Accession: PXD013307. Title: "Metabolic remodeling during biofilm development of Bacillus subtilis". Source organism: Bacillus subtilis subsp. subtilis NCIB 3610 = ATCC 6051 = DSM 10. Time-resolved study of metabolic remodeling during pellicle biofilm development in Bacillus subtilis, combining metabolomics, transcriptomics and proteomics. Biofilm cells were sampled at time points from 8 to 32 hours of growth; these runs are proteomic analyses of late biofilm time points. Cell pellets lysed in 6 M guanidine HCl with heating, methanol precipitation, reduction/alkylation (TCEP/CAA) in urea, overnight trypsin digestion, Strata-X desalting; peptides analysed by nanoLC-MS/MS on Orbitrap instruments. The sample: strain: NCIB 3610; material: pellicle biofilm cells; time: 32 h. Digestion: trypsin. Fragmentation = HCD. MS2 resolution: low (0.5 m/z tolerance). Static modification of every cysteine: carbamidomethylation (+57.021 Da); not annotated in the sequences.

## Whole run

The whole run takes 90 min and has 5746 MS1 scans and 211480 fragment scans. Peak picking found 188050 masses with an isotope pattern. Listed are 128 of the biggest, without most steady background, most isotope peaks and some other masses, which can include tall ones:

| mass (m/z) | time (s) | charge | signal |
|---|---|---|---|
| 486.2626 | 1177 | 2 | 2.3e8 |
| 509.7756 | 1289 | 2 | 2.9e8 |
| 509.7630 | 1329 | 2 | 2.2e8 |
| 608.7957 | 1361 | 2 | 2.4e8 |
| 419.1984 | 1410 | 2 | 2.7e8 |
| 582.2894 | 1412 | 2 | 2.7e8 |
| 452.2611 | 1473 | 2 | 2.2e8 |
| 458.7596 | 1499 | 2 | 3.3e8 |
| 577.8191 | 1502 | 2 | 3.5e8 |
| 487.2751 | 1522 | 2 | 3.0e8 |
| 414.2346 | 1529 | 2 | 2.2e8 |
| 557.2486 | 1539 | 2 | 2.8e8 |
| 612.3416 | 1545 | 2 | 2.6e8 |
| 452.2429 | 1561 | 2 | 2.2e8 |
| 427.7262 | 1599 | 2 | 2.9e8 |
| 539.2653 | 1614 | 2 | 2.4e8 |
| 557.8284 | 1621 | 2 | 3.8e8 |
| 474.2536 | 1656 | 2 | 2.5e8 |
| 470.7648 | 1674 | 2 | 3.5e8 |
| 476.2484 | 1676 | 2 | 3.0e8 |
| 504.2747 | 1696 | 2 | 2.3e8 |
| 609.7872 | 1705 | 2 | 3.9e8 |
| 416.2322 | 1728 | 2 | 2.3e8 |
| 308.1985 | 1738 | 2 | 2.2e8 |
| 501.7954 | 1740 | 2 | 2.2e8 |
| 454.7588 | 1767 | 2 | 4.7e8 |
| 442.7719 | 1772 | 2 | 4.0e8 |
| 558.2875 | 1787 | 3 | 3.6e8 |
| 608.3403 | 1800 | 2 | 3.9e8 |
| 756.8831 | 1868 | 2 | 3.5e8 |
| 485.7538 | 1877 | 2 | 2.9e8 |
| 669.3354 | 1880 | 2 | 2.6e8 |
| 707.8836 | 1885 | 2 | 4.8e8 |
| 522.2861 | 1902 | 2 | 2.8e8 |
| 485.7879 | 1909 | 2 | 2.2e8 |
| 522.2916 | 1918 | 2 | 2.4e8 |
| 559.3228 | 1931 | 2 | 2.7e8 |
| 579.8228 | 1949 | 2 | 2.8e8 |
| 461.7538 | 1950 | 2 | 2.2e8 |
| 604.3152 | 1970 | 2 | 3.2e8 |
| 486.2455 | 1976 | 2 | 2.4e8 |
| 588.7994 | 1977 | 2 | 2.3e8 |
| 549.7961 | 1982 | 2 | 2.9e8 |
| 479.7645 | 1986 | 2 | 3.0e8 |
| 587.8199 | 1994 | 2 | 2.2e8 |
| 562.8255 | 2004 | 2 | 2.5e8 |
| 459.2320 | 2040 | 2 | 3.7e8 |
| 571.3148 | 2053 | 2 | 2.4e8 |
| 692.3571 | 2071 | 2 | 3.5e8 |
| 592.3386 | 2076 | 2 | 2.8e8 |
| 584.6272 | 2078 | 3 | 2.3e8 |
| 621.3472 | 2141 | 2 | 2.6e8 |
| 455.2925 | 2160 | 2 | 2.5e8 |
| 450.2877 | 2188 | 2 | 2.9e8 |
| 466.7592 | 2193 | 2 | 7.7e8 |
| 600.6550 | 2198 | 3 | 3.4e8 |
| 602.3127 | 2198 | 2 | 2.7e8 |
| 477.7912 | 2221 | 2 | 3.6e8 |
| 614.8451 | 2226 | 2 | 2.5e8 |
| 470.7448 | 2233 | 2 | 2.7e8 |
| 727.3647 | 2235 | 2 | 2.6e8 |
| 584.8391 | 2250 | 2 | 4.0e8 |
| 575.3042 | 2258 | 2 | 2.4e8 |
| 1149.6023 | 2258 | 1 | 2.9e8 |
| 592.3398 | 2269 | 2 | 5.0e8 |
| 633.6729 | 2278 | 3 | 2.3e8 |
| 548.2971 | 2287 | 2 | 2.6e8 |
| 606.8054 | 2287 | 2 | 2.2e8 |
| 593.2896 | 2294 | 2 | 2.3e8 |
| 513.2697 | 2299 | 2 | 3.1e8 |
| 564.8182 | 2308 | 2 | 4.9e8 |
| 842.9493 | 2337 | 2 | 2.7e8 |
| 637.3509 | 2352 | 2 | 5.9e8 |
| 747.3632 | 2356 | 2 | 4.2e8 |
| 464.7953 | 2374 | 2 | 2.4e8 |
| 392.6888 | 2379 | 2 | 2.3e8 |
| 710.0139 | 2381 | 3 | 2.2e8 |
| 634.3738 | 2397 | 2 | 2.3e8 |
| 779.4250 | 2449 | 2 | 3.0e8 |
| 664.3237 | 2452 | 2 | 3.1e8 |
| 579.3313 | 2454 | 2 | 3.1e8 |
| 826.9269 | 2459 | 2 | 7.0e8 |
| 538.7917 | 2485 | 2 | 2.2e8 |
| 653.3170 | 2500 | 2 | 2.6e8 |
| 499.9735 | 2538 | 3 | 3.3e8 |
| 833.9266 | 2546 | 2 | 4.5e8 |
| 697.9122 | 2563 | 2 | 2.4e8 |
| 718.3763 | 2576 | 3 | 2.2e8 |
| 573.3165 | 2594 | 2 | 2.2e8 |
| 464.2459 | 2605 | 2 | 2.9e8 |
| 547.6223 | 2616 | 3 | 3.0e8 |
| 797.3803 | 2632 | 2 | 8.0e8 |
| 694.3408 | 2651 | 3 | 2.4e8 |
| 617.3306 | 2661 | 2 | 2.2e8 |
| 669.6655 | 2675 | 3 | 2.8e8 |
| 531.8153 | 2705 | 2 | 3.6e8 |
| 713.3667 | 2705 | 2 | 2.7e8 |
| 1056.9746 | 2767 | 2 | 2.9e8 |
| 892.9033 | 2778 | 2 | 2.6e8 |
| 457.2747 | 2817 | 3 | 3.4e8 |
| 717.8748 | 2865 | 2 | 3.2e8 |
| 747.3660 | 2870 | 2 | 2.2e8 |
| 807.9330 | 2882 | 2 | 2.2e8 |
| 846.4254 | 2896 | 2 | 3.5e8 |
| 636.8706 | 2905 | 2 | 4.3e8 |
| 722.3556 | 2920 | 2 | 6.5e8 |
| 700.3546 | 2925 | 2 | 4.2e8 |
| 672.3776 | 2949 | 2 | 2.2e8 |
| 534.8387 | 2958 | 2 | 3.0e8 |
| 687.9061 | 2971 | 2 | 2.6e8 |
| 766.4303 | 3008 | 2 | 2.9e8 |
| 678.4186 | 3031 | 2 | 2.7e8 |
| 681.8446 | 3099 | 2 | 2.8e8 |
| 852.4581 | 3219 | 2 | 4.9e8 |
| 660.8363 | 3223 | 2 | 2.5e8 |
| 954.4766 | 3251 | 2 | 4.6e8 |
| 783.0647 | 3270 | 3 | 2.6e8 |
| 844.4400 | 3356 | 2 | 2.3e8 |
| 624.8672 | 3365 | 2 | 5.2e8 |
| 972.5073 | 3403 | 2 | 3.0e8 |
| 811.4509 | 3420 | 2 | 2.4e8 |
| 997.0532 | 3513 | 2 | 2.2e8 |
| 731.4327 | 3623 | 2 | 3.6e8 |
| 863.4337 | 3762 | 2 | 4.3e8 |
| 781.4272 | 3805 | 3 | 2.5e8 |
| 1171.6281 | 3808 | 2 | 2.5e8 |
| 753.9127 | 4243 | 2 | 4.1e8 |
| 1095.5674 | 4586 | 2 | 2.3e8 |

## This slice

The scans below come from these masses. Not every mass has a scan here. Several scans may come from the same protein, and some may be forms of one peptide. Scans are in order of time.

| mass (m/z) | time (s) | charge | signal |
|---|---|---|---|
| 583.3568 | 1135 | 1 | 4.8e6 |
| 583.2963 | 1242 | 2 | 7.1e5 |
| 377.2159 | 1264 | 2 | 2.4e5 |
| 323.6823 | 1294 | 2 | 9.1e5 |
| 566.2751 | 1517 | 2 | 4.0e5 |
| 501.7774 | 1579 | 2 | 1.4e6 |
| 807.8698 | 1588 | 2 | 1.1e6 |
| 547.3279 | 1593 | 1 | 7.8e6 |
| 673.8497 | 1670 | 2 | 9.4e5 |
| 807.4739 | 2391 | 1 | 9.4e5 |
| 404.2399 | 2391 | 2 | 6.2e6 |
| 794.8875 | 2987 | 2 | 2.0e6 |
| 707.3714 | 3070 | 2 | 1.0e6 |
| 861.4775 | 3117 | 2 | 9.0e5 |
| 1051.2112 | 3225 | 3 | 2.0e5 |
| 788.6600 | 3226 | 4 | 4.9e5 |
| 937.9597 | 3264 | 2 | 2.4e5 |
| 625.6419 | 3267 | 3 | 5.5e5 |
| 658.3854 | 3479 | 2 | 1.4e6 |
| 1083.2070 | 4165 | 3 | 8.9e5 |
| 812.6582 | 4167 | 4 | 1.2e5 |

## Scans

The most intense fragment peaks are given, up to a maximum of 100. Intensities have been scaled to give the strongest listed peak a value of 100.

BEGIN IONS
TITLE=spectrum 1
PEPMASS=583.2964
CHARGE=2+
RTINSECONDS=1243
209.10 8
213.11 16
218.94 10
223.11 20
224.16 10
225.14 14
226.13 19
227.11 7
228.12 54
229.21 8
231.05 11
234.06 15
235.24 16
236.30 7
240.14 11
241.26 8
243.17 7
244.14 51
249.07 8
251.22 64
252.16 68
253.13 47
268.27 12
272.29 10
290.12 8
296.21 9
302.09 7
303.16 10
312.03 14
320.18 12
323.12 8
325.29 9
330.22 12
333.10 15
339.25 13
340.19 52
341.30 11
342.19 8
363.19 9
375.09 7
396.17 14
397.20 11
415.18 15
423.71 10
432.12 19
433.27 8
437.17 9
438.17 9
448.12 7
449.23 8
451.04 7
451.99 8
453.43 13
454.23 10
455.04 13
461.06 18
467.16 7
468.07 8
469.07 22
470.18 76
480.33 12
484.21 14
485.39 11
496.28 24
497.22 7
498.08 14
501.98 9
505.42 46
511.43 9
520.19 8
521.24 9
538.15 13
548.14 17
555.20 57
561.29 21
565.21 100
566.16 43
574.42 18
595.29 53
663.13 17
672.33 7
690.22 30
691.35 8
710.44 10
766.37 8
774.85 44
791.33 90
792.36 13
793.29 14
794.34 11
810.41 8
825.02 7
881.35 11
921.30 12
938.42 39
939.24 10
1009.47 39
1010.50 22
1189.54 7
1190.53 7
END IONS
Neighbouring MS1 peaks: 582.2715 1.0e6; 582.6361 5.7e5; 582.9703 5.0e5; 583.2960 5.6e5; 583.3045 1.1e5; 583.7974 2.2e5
Likeliest peptide: GVAFTEEERK
ID confidence: confident
Alternative assignments: nothing close
Protein: NAD-dependent malic enzyme 3 (malS, O34389)
Fragment ions:
  228.12 b3
  303.16 y2
  375.09 b4
  396.17 y6 2+
  415.18 y3-NH3
  432.12 y3
  433.27 y3 M+1
  448.12 a5
  470.18 y7 2+
  505.42 y8 2+
  555.20 y9 2+
  561.29 y4
  574.42 p-H2O 2+
  672.33 y5-H2O
  690.22 y5
  691.35 y5 M+1
  791.33 y6
  792.36 y6 M+1
  938.42 y7
  939.24 y7 M+1
  1009.47 y8
  1010.50 y8 M+1

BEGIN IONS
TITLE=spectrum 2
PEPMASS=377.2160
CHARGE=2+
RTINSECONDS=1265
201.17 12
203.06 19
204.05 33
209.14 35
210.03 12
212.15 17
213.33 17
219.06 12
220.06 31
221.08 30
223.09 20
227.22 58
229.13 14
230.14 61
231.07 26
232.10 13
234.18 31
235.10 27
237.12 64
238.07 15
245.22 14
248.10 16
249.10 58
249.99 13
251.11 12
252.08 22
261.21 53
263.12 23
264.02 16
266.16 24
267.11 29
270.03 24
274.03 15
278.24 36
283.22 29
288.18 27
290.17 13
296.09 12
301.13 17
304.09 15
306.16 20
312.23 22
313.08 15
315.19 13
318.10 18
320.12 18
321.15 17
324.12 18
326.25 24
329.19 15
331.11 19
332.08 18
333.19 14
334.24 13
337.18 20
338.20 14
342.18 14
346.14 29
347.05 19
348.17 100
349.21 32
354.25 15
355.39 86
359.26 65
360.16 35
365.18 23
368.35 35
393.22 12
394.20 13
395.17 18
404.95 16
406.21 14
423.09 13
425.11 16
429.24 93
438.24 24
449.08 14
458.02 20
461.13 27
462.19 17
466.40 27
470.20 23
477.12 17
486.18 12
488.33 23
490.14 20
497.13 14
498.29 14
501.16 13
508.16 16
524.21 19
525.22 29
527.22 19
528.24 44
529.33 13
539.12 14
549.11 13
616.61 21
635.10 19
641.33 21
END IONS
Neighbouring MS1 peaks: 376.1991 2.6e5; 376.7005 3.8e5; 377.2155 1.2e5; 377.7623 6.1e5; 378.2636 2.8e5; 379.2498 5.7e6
Likeliest peptide: unassigned

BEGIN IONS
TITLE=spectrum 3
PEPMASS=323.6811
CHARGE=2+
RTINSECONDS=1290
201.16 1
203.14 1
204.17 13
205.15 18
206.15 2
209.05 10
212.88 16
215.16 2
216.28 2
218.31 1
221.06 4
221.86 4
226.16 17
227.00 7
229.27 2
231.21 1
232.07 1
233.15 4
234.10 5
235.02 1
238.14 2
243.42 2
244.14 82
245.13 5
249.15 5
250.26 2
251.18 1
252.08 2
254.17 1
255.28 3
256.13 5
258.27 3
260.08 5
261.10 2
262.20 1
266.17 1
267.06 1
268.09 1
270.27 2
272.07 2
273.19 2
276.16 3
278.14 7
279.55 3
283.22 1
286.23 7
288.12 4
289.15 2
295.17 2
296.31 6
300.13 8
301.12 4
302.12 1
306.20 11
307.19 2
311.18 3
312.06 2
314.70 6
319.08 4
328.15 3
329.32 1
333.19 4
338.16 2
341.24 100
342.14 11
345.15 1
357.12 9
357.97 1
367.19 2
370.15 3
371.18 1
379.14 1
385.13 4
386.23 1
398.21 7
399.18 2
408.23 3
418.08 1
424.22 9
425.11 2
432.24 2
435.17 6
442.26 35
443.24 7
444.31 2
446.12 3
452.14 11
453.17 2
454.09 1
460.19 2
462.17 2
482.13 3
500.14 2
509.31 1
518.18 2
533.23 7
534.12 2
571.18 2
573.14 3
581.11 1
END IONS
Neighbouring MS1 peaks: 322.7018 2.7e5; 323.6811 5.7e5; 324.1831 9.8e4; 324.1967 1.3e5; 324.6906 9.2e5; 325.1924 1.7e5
Likeliest peptide: no confident match

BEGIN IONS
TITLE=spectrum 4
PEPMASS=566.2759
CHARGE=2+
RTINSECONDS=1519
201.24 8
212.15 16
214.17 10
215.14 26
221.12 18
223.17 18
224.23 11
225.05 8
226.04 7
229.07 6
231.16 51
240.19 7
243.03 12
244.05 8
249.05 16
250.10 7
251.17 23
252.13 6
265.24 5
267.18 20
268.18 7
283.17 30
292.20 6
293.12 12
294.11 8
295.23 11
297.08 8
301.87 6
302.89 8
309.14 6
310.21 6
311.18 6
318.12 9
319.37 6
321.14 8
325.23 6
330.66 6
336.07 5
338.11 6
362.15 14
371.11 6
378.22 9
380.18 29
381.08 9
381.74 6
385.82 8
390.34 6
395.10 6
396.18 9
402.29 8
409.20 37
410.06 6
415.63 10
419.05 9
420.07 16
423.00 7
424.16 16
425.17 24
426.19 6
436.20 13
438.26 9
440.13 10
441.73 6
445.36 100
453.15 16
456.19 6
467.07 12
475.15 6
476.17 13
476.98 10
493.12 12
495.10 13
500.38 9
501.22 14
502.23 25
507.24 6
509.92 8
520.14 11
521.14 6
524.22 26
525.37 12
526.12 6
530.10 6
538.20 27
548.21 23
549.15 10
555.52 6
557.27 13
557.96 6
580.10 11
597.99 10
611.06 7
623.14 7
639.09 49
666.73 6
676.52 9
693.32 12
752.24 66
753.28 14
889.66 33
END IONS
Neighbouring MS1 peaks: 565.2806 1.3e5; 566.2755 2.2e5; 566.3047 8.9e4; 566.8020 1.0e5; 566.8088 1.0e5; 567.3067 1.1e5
Likeliest peptide: LEHLDDAYR
ID confidence: confident
Alternative assignments: nothing close
Protein: Response regulator aspartate phosphatase B (rapB, P70962)
Fragment ions:
  215.14 a2
  243.03 b2
  321.14 y2-NH3
  338.11 y2
  362.15 b3-H2O
  380.18 b3
  381.08 b3 M+1
  409.20 y3
  410.06 y3 M+1
  445.36 y7 2+
  475.15 b4-H2O
  493.12 b4
  507.24 y4-NH3
  509.92 y8 2+
  524.22 y4
  525.37 y4 M+1
  557.27 p-H2O 2+
  639.09 y5
  752.24 y6
  753.28 y6 M+1
  889.66 y7

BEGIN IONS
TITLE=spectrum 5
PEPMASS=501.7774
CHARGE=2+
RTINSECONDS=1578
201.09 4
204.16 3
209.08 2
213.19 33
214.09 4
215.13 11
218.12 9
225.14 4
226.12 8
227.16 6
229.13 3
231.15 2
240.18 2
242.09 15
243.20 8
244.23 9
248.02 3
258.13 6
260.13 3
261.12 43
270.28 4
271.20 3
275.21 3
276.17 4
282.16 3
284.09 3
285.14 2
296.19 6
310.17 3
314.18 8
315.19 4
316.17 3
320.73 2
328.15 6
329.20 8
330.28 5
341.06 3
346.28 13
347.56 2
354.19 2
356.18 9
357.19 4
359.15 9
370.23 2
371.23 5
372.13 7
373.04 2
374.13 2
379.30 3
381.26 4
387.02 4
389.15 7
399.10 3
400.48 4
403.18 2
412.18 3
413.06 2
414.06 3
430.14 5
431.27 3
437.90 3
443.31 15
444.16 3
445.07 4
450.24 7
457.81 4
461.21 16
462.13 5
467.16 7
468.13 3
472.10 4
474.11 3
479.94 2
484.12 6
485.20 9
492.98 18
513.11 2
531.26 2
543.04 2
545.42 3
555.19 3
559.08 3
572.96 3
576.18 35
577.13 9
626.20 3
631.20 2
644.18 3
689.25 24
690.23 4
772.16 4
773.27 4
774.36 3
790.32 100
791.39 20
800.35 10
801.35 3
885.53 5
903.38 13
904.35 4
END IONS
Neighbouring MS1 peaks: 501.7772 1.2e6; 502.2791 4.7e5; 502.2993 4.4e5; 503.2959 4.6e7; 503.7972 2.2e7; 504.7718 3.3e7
Likeliest peptide: VLTIDDQAK
ID confidence: confident
Alternative assignments: nothing close
Protein: NAD-dependent malic enzyme 3 (malS, O34389)
Fragment ions:
  213.19 b2
  218.12 y2
  296.19 b3-H2O
  314.18 b3
  329.20 y3-NH3
  346.28 y3
  443.31 y8-H2O 2+ or y4-H2O
  461.21 y4
  462.13 y4 M+1
  492.98 p-H2O 2+
  576.18 y5
  577.13 y5 M+1
  689.25 y6
  690.23 y6 M+1
  790.32 y7
  791.39 y7 M+1
  903.38 y8
  904.35 y8 M+1

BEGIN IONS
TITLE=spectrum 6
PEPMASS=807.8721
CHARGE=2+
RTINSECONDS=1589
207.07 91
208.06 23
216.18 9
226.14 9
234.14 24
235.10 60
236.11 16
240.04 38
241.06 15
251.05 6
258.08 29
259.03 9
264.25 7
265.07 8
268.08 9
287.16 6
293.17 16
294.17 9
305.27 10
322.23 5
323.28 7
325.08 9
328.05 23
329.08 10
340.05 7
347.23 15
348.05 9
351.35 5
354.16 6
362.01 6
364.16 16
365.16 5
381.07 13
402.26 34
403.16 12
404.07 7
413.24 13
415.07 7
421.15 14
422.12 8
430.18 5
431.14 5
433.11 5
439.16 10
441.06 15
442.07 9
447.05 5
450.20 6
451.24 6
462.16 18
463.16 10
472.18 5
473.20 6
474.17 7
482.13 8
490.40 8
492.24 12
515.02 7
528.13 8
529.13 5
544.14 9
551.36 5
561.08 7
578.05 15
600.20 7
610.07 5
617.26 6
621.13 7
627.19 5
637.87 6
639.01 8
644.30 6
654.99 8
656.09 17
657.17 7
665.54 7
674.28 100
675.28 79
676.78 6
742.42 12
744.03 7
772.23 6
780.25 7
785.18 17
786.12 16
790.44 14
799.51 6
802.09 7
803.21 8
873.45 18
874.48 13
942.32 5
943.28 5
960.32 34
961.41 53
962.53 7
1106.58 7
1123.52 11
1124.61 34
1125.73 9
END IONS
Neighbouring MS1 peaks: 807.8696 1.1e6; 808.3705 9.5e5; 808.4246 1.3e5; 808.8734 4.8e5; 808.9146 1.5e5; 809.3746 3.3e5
Likeliest peptide: AYEQYSAQPDDLSK
ID confidence: confident
Alternative assignments: nothing close
Protein: NAD-dependent malic enzyme 3 (malS, O34389)
Fragment ions:
  207.07 a2
  234.14 y2
  235.10 b2
  347.23 y3
  364.16 b3
  365.16 b3 M+1
  462.16 y4
  474.17 b4-H2O
  492.24 b4
  627.19 a5
  674.28 y6
  742.42 b6
  873.45 y8
  874.48 y8 M+1
  960.32 y9
  1106.58 y10-NH3
  1123.52 y10

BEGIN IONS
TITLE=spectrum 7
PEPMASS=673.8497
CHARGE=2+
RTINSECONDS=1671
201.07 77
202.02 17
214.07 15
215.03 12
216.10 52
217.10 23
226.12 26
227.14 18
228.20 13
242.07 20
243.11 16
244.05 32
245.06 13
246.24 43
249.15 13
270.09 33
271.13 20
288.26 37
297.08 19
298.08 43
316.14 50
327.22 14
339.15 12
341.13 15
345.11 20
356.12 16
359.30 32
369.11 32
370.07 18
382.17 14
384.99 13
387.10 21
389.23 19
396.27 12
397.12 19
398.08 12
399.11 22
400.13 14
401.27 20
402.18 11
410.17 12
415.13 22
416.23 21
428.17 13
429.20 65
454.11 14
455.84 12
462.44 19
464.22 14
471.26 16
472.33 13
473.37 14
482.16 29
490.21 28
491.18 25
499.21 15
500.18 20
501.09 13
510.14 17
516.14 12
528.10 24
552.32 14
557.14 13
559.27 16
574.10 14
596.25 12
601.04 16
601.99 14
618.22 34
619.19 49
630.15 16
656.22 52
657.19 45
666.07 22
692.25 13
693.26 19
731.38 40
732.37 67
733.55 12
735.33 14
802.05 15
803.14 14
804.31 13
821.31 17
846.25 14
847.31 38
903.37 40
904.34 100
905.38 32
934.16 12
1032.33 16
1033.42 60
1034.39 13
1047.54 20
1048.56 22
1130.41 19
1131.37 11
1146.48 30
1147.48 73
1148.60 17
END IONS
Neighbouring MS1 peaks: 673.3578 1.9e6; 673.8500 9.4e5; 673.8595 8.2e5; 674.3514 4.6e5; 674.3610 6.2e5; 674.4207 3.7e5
Likeliest peptide: VTNEGDIQTTLR
ID confidence: confident
Alternative assignments: nothing close
Protein: NAD-dependent malic enzyme 3 (malS, O34389)
Fragment ions:
  201.07 b2
  270.09 y2-H2O
  288.26 y2
  297.08 b3-H2O
  298.08 b3-NH3
  389.23 y3
  490.21 y4
  618.22 y5
  731.38 y6
  903.37 y8
  1032.33 y9
  1146.48 y10

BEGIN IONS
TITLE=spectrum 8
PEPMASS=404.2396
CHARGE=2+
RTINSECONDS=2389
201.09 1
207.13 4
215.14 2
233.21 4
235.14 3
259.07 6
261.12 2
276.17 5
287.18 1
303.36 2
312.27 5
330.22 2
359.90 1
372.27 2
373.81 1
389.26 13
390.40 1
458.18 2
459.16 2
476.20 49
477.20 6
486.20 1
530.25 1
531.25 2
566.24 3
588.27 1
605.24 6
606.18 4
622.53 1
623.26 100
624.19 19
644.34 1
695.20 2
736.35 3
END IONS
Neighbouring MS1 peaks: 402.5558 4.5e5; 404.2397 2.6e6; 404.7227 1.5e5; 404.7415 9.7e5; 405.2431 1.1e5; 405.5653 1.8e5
Likeliest peptide: ALFSLTR
ID confidence: confident
Alternative assignments: nothing close
Protein: Response regulator aspartate phosphatase B (rapB, P70962)
Fragment ions:
  259.07 y2-NH3
  276.17 y2
  312.27 y5 2+
  389.26 y3
  390.40 y3 M+1
  458.18 y4-H2O
  476.20 y4
  477.20 y4 M+1
  605.24 y5-H2O
  623.26 y5
  624.19 y5 M+1
  736.35 y6

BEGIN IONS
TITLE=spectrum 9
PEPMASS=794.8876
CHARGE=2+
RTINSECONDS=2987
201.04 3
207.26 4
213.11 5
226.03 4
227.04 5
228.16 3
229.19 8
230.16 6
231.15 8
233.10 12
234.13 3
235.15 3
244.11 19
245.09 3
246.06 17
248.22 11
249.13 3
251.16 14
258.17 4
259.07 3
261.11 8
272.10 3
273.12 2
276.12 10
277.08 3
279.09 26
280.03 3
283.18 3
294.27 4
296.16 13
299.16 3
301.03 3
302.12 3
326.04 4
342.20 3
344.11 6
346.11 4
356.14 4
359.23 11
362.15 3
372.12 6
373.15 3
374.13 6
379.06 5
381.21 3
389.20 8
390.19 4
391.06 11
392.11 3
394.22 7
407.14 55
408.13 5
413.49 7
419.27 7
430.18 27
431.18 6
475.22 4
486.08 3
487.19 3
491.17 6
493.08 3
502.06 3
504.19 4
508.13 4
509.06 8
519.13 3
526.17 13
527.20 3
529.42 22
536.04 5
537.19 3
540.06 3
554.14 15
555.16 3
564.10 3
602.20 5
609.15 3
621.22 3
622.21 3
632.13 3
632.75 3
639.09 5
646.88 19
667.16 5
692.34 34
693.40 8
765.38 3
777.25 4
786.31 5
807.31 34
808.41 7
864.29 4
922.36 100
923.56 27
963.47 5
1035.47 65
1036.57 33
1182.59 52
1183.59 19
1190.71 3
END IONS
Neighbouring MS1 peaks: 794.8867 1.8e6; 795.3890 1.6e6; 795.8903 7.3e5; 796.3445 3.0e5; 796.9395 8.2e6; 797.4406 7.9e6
Likeliest peptide: YDQFIDDYVALAR
ID confidence: confident
Alternative assignments: nothing close
Protein: NAD-dependent malic enzyme 3 (malS, O34389)
Fragment ions:
  246.06 y2
  251.16 a2
  261.11 b2-H2O
  279.09 b2
  359.23 y3
  379.06 a3
  407.14 b3
  408.13 b3 M+1
  430.18 y4
  431.18 y4 M+1
  526.17 a4
  529.42 y5
  554.14 b4
  555.16 b4 M+1
  646.88 y11-H2O 2+
  667.16 b5
  692.34 y6
  693.40 y6 M+1
  807.31 y7
  808.41 y7 M+1
  922.36 y8
  1035.47 y9
  1036.57 y9 M+1
  1182.59 y10
  1183.59 y10 M+1

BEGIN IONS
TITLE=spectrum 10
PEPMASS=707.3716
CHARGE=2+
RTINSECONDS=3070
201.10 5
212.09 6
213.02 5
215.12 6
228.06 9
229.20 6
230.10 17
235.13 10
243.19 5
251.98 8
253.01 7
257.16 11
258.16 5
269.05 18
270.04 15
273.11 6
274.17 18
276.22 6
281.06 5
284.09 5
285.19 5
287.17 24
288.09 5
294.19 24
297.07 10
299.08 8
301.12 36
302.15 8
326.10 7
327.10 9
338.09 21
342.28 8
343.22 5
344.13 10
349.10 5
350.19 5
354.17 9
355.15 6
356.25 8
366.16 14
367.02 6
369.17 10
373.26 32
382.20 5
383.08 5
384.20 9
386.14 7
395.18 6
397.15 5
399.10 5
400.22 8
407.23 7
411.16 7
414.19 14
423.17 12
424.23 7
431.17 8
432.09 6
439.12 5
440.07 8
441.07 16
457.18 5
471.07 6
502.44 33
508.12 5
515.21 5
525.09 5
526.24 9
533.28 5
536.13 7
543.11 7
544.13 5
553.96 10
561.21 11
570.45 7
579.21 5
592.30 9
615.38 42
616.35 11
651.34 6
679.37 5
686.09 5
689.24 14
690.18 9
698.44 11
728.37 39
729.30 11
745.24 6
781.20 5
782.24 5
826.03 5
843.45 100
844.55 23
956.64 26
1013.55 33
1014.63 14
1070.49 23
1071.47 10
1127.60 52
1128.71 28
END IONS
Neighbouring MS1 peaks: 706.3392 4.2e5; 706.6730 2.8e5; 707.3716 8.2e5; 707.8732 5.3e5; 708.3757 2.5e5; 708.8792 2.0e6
Likeliest peptide: NGDGGGIDLLEVVR
ID confidence: confident
Alternative assignments: nothing close
Protein: NAD-dependent malic enzyme 3 (malS, O34389)
Fragment ions:
  257.16 y2-NH3
  269.05 b3-H2O
  274.17 y2
  287.17 b3
  326.10 b4-H2O
  327.10 b4-NH3
  344.13 b4
  356.25 y3-NH3
  373.26 y3
  440.07 b6-H2O
  441.07 b6-NH3
  502.44 y4
  615.38 y5
  616.35 y5 M+1
  698.44 p-H2O 2+
  728.37 y6
  729.30 y6 M+1
  843.45 y7
  844.55 y7 M+1
  956.64 y8
  1013.55 y9
  1014.63 y9 M+1
  1070.49 y10
  1071.47 y10 M+1
  1127.60 y11
  1128.71 y11 M+1

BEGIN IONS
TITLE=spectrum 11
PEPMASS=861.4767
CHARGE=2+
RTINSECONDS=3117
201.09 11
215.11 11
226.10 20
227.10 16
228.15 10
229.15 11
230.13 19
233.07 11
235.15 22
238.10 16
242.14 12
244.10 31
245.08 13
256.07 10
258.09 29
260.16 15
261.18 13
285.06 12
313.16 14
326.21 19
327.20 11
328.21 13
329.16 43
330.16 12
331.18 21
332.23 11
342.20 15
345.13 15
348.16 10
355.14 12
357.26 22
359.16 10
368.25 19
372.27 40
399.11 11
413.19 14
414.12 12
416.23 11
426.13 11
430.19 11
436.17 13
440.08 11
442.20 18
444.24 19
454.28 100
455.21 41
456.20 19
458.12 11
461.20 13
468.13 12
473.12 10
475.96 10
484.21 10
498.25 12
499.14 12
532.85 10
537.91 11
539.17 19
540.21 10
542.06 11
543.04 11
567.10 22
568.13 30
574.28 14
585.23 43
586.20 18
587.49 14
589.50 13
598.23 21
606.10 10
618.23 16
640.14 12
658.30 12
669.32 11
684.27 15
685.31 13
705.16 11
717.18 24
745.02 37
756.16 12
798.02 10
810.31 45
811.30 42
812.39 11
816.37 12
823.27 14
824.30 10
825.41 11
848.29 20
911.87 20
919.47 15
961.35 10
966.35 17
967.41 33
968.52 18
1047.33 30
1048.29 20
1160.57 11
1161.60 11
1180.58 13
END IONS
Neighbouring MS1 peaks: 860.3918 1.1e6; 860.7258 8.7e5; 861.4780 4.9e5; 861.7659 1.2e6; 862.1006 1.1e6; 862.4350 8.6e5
Likeliest peptide: AIAGMVNVGVPGAPMLPK
ID confidence: confident
Alternative assignments: nothing close
Protein: NAD-dependent malic enzyme 3 (malS, O34389)
Fragment ions:
  226.10 y2-H2O
  238.10 b3-H2O
  244.10 y2
  256.07 b3
  285.06 a4
  313.16 b4
  357.26 y3
  416.23 a5
  426.13 b5-H2O
  444.24 b5
  543.04 b6
  585.23 y5
  586.20 y5 M+1
  640.14 b7-NH3 or y13 2+
  756.16 b8
  810.31 y8
  966.35 y10

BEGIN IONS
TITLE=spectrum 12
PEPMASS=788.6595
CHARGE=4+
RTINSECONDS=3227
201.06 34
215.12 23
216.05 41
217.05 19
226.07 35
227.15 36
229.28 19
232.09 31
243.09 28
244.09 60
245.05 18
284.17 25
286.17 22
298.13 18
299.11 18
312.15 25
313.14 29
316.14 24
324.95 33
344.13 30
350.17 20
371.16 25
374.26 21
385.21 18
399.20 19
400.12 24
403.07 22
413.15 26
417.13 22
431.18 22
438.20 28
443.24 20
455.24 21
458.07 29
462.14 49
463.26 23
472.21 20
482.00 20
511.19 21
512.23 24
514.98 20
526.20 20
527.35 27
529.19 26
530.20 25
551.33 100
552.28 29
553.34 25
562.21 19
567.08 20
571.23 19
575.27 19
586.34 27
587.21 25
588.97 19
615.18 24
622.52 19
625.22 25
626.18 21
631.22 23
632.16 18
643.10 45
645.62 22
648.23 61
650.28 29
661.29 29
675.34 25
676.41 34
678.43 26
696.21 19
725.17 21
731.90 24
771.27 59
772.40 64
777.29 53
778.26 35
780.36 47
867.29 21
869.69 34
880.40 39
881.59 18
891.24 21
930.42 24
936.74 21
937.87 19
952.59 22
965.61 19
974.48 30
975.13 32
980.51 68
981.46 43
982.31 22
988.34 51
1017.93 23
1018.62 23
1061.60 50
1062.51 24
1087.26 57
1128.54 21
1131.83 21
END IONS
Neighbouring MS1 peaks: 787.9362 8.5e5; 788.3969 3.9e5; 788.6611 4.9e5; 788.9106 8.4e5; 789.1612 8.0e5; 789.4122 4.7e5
Likeliest peptide: RPAILPMSNPTTLSEAKPEDLIEWTEGR
ID confidence: confident
Alternative assignments: nothing close
Protein: NAD-dependent malic enzyme 3 (malS, O34389)
Fragment ions:
  226.07 a2
  232.09 y2
  438.20 b4
  462.14 y4
  551.33 b5
  552.28 b5 M+1
  648.23 y5
  772.40 y13 2+
  777.29 y6
  778.26 y6 M+1
  880.40 y15 2+
  980.51 b9
  981.46 b9 M+1

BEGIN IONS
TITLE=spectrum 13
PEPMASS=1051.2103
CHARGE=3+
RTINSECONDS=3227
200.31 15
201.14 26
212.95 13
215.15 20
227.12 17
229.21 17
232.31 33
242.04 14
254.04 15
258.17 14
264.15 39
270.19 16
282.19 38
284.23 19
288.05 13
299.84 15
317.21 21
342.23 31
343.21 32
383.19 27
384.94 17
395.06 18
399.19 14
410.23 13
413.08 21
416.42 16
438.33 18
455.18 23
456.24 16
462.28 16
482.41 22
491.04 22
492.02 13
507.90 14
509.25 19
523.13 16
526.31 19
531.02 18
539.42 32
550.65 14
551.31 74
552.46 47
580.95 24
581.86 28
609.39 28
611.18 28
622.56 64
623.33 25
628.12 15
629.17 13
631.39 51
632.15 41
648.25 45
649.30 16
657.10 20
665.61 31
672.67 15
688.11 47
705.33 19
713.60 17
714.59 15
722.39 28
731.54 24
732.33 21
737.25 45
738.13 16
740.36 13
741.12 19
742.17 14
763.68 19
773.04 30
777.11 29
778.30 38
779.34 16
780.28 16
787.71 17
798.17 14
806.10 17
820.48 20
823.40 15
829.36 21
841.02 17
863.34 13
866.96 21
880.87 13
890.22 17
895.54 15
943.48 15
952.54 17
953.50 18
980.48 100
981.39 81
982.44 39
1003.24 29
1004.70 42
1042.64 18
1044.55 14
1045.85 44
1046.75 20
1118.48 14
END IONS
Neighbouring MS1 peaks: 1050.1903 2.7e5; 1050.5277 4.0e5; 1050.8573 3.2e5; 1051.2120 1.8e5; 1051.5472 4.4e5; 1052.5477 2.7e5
The same neutral mass as scan 12, in a different charge state and at about the same time. Shared peaks include scan 12's b4, b5, b9, y2, y4, y5 and y6.
Likeliest peptide: RPAILPMSNPTTLSEAKPEDLIEWTEGR
ID confidence: confident
Alternative assignments: nothing close
Protein: NAD-dependent malic enzyme 3 (malS, O34389)
Fragment ions:
  232.31 y2
  254.04 b2
  438.33 b4
  462.28 y4
  539.42 b10 2+
  551.31 b5
  648.25 y5
  649.30 y5 M+1
  740.36 b14 2+
  777.11 y6
  890.22 y7
  980.48 b9
  1118.48 y9

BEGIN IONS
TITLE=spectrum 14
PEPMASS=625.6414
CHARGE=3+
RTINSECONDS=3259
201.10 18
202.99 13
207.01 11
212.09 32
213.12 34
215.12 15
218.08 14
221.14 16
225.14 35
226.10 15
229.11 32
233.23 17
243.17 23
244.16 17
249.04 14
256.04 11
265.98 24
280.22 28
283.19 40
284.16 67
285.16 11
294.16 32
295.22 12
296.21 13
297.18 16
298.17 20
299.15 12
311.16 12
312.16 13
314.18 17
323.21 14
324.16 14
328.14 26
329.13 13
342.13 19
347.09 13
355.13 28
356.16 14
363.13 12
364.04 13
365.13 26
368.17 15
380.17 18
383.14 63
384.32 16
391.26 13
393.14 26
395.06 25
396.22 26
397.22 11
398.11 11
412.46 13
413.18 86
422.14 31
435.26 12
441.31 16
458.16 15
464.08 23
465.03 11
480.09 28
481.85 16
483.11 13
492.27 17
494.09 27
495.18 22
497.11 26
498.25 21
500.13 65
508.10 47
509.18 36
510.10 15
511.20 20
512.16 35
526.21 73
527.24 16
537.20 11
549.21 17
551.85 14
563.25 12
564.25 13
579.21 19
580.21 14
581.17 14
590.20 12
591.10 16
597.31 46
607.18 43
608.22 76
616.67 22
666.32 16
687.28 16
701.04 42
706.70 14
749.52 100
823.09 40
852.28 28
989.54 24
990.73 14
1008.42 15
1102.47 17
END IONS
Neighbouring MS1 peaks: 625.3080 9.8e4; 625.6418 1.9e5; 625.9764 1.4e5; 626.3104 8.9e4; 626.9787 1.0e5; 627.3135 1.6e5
Likeliest peptide: ETFPNALLHWEDFGAK
ID confidence: confident
Alternative assignments: nothing close
Protein: NAD-dependent malic enzyme 3 (malS, O34389)
Fragment ions:
  213.12 b2-H2O
  218.08 y2
  422.14 y4
  500.13 y13 3+
  512.16 b9 2+
  537.20 y5
  551.85 y9 2+
  608.22 y10 2+
  666.32 y6
  701.04 y12 2+
  749.52 y13 2+
  823.09 y14 2+
  852.28 y7
  989.54 y8
  990.73 y8 M+1
  1102.47 y9

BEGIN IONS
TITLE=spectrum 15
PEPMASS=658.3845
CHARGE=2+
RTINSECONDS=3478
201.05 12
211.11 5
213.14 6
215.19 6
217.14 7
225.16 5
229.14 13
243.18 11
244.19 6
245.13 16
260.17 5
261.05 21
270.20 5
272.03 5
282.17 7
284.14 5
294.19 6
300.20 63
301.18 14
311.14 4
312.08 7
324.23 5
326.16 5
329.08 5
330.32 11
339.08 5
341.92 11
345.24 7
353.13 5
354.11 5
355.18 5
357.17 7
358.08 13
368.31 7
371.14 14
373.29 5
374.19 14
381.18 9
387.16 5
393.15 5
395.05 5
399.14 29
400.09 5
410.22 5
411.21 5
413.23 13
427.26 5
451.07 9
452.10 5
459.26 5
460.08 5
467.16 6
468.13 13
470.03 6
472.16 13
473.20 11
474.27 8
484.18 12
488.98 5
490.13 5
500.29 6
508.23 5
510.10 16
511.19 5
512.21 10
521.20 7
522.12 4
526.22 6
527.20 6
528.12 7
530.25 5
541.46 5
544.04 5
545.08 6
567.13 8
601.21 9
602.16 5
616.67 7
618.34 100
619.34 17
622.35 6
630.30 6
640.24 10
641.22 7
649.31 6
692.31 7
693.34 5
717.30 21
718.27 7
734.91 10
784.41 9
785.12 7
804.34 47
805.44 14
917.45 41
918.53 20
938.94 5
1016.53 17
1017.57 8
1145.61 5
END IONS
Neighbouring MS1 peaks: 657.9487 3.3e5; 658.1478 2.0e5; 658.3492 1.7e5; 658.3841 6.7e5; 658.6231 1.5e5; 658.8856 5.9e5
Likeliest peptide: GLEVLSVPFLNK
ID confidence: confident
Alternative assignments: nothing close
Protein: NAD-dependent malic enzyme 3 (malS, O34389)
Fragment ions:
  261.05 y2
  272.03 a3
  300.20 b3
  357.17 y3-NH3
  371.14 a4
  374.19 y3
  381.18 b4-H2O
  399.14 b4
  400.09 b4 M+1
  484.18 a5
  512.21 b5
  521.20 y4
  601.21 y5-NH3
  618.34 y5
  619.34 y5 M+1
  717.30 y6
  718.27 y6 M+1
  804.34 y7
  805.44 y7 M+1
  917.45 y8
  918.53 y8 M+1
  1016.53 y9
  1017.57 y9 M+1
  1145.61 y10

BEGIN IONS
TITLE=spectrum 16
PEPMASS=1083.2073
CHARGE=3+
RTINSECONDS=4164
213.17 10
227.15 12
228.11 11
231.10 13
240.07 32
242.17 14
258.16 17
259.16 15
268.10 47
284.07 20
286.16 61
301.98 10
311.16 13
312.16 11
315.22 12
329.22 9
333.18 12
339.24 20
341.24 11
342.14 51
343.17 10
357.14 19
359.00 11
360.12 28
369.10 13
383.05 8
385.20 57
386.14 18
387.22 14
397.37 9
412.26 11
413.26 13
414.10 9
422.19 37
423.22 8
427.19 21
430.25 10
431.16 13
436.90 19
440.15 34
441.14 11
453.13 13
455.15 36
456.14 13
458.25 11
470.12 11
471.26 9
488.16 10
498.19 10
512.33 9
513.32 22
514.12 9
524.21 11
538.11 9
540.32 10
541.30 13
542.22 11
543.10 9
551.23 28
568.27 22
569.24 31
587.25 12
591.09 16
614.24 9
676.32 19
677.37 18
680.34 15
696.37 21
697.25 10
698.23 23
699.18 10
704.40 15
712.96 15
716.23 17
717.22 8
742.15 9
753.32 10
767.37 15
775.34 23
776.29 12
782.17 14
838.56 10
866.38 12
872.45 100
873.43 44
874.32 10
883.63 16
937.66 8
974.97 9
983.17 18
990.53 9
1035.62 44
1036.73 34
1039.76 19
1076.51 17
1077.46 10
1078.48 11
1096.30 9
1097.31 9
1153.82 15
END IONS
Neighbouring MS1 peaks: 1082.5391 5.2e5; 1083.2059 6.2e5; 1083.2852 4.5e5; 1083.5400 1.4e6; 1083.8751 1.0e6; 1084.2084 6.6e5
Likeliest peptide: EGVATEEPEDIIQAVQDAMWYPVYKPIR
ID confidence: confident
Alternative assignments: nothing close
Protein: NAD-dependent malic enzyme 3 (malS, O34389)
Fragment ions:
  268.10 b3-H2O
  286.16 b3
  357.14 b4
  385.20 y3
  386.14 y3 M+1
  440.15 b5-H2O
  441.14 b5-H2O M+1
  458.25 b5
  513.32 y4
  569.24 b6-H2O
  587.25 b6
  676.32 y5
  698.23 b7-H2O
  699.18 b7-H2O M+1
  716.23 b7
  717.22 b7 M+1
  775.34 y6
  776.29 y6 M+1
  872.45 y7
  873.43 y7 M+1
  883.63 y14 2+
  983.17 y16 2+
  1035.62 y8
  1036.73 y8 M+1
  1039.76 y17 2+
  1096.30 y18 2+
  1153.82 y19 2+

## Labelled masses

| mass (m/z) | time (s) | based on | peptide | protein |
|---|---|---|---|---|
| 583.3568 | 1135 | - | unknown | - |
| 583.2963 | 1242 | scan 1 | GVAFTEEERK | malS |
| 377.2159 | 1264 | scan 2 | unknown | - |
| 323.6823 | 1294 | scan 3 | unknown | - |
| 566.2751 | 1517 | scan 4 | LEHLDDAYR | rapB |
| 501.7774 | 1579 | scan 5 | VLTIDDQAK | malS |
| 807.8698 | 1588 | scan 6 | AYEQYSAQPDDLSK | malS |
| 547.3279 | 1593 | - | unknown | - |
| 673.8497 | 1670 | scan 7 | VTNEGDIQTTLR | malS |
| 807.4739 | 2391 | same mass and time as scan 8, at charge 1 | ALFSLTR | rapB |
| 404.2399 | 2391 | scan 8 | ALFSLTR | rapB |
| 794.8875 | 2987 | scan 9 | YDQFIDDYVALAR | malS |
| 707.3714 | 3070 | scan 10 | NGDGGGIDLLEVVR | malS |
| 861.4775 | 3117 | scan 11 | AIAGMVNVGVPGAPMLPK | malS |
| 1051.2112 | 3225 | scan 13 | RPAILPMSNPTTLSEAKPEDLIEWTEGR | malS |
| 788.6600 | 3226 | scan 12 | RPAILPMSNPTTLSEAKPEDLIEWTEGR | malS |
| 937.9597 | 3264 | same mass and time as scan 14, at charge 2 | ETFPNALLHWEDFGAK | malS |
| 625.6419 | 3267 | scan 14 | ETFPNALLHWEDFGAK | malS |
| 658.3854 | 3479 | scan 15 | GLEVLSVPFLNK | malS |
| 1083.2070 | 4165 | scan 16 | EGVATEEPEDIIQAVQDAMWYPVYKPIR | malS |
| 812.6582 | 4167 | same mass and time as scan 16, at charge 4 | EGVATEEPEDIIQAVQDAMWYPVYKPIR | malS |

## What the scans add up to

- Scans 1, 5, 6, 7, 9, 10, 11, 12, 13, 14, 15 and 16: 11 peptides of NAD-dependent malic enzyme 3 (malS, O34389). These scans cover residues 6-39, 51-59, 61-74, 226-254, 371-384, 415-442, 498-515 and 537-564 of its 566 residues.
- Scans 4 and 8: 2 peptides of Response regulator aspartate phosphatase B (rapB, P70962). These scans cover residues 201-209 and 262-268 of its 377 residues.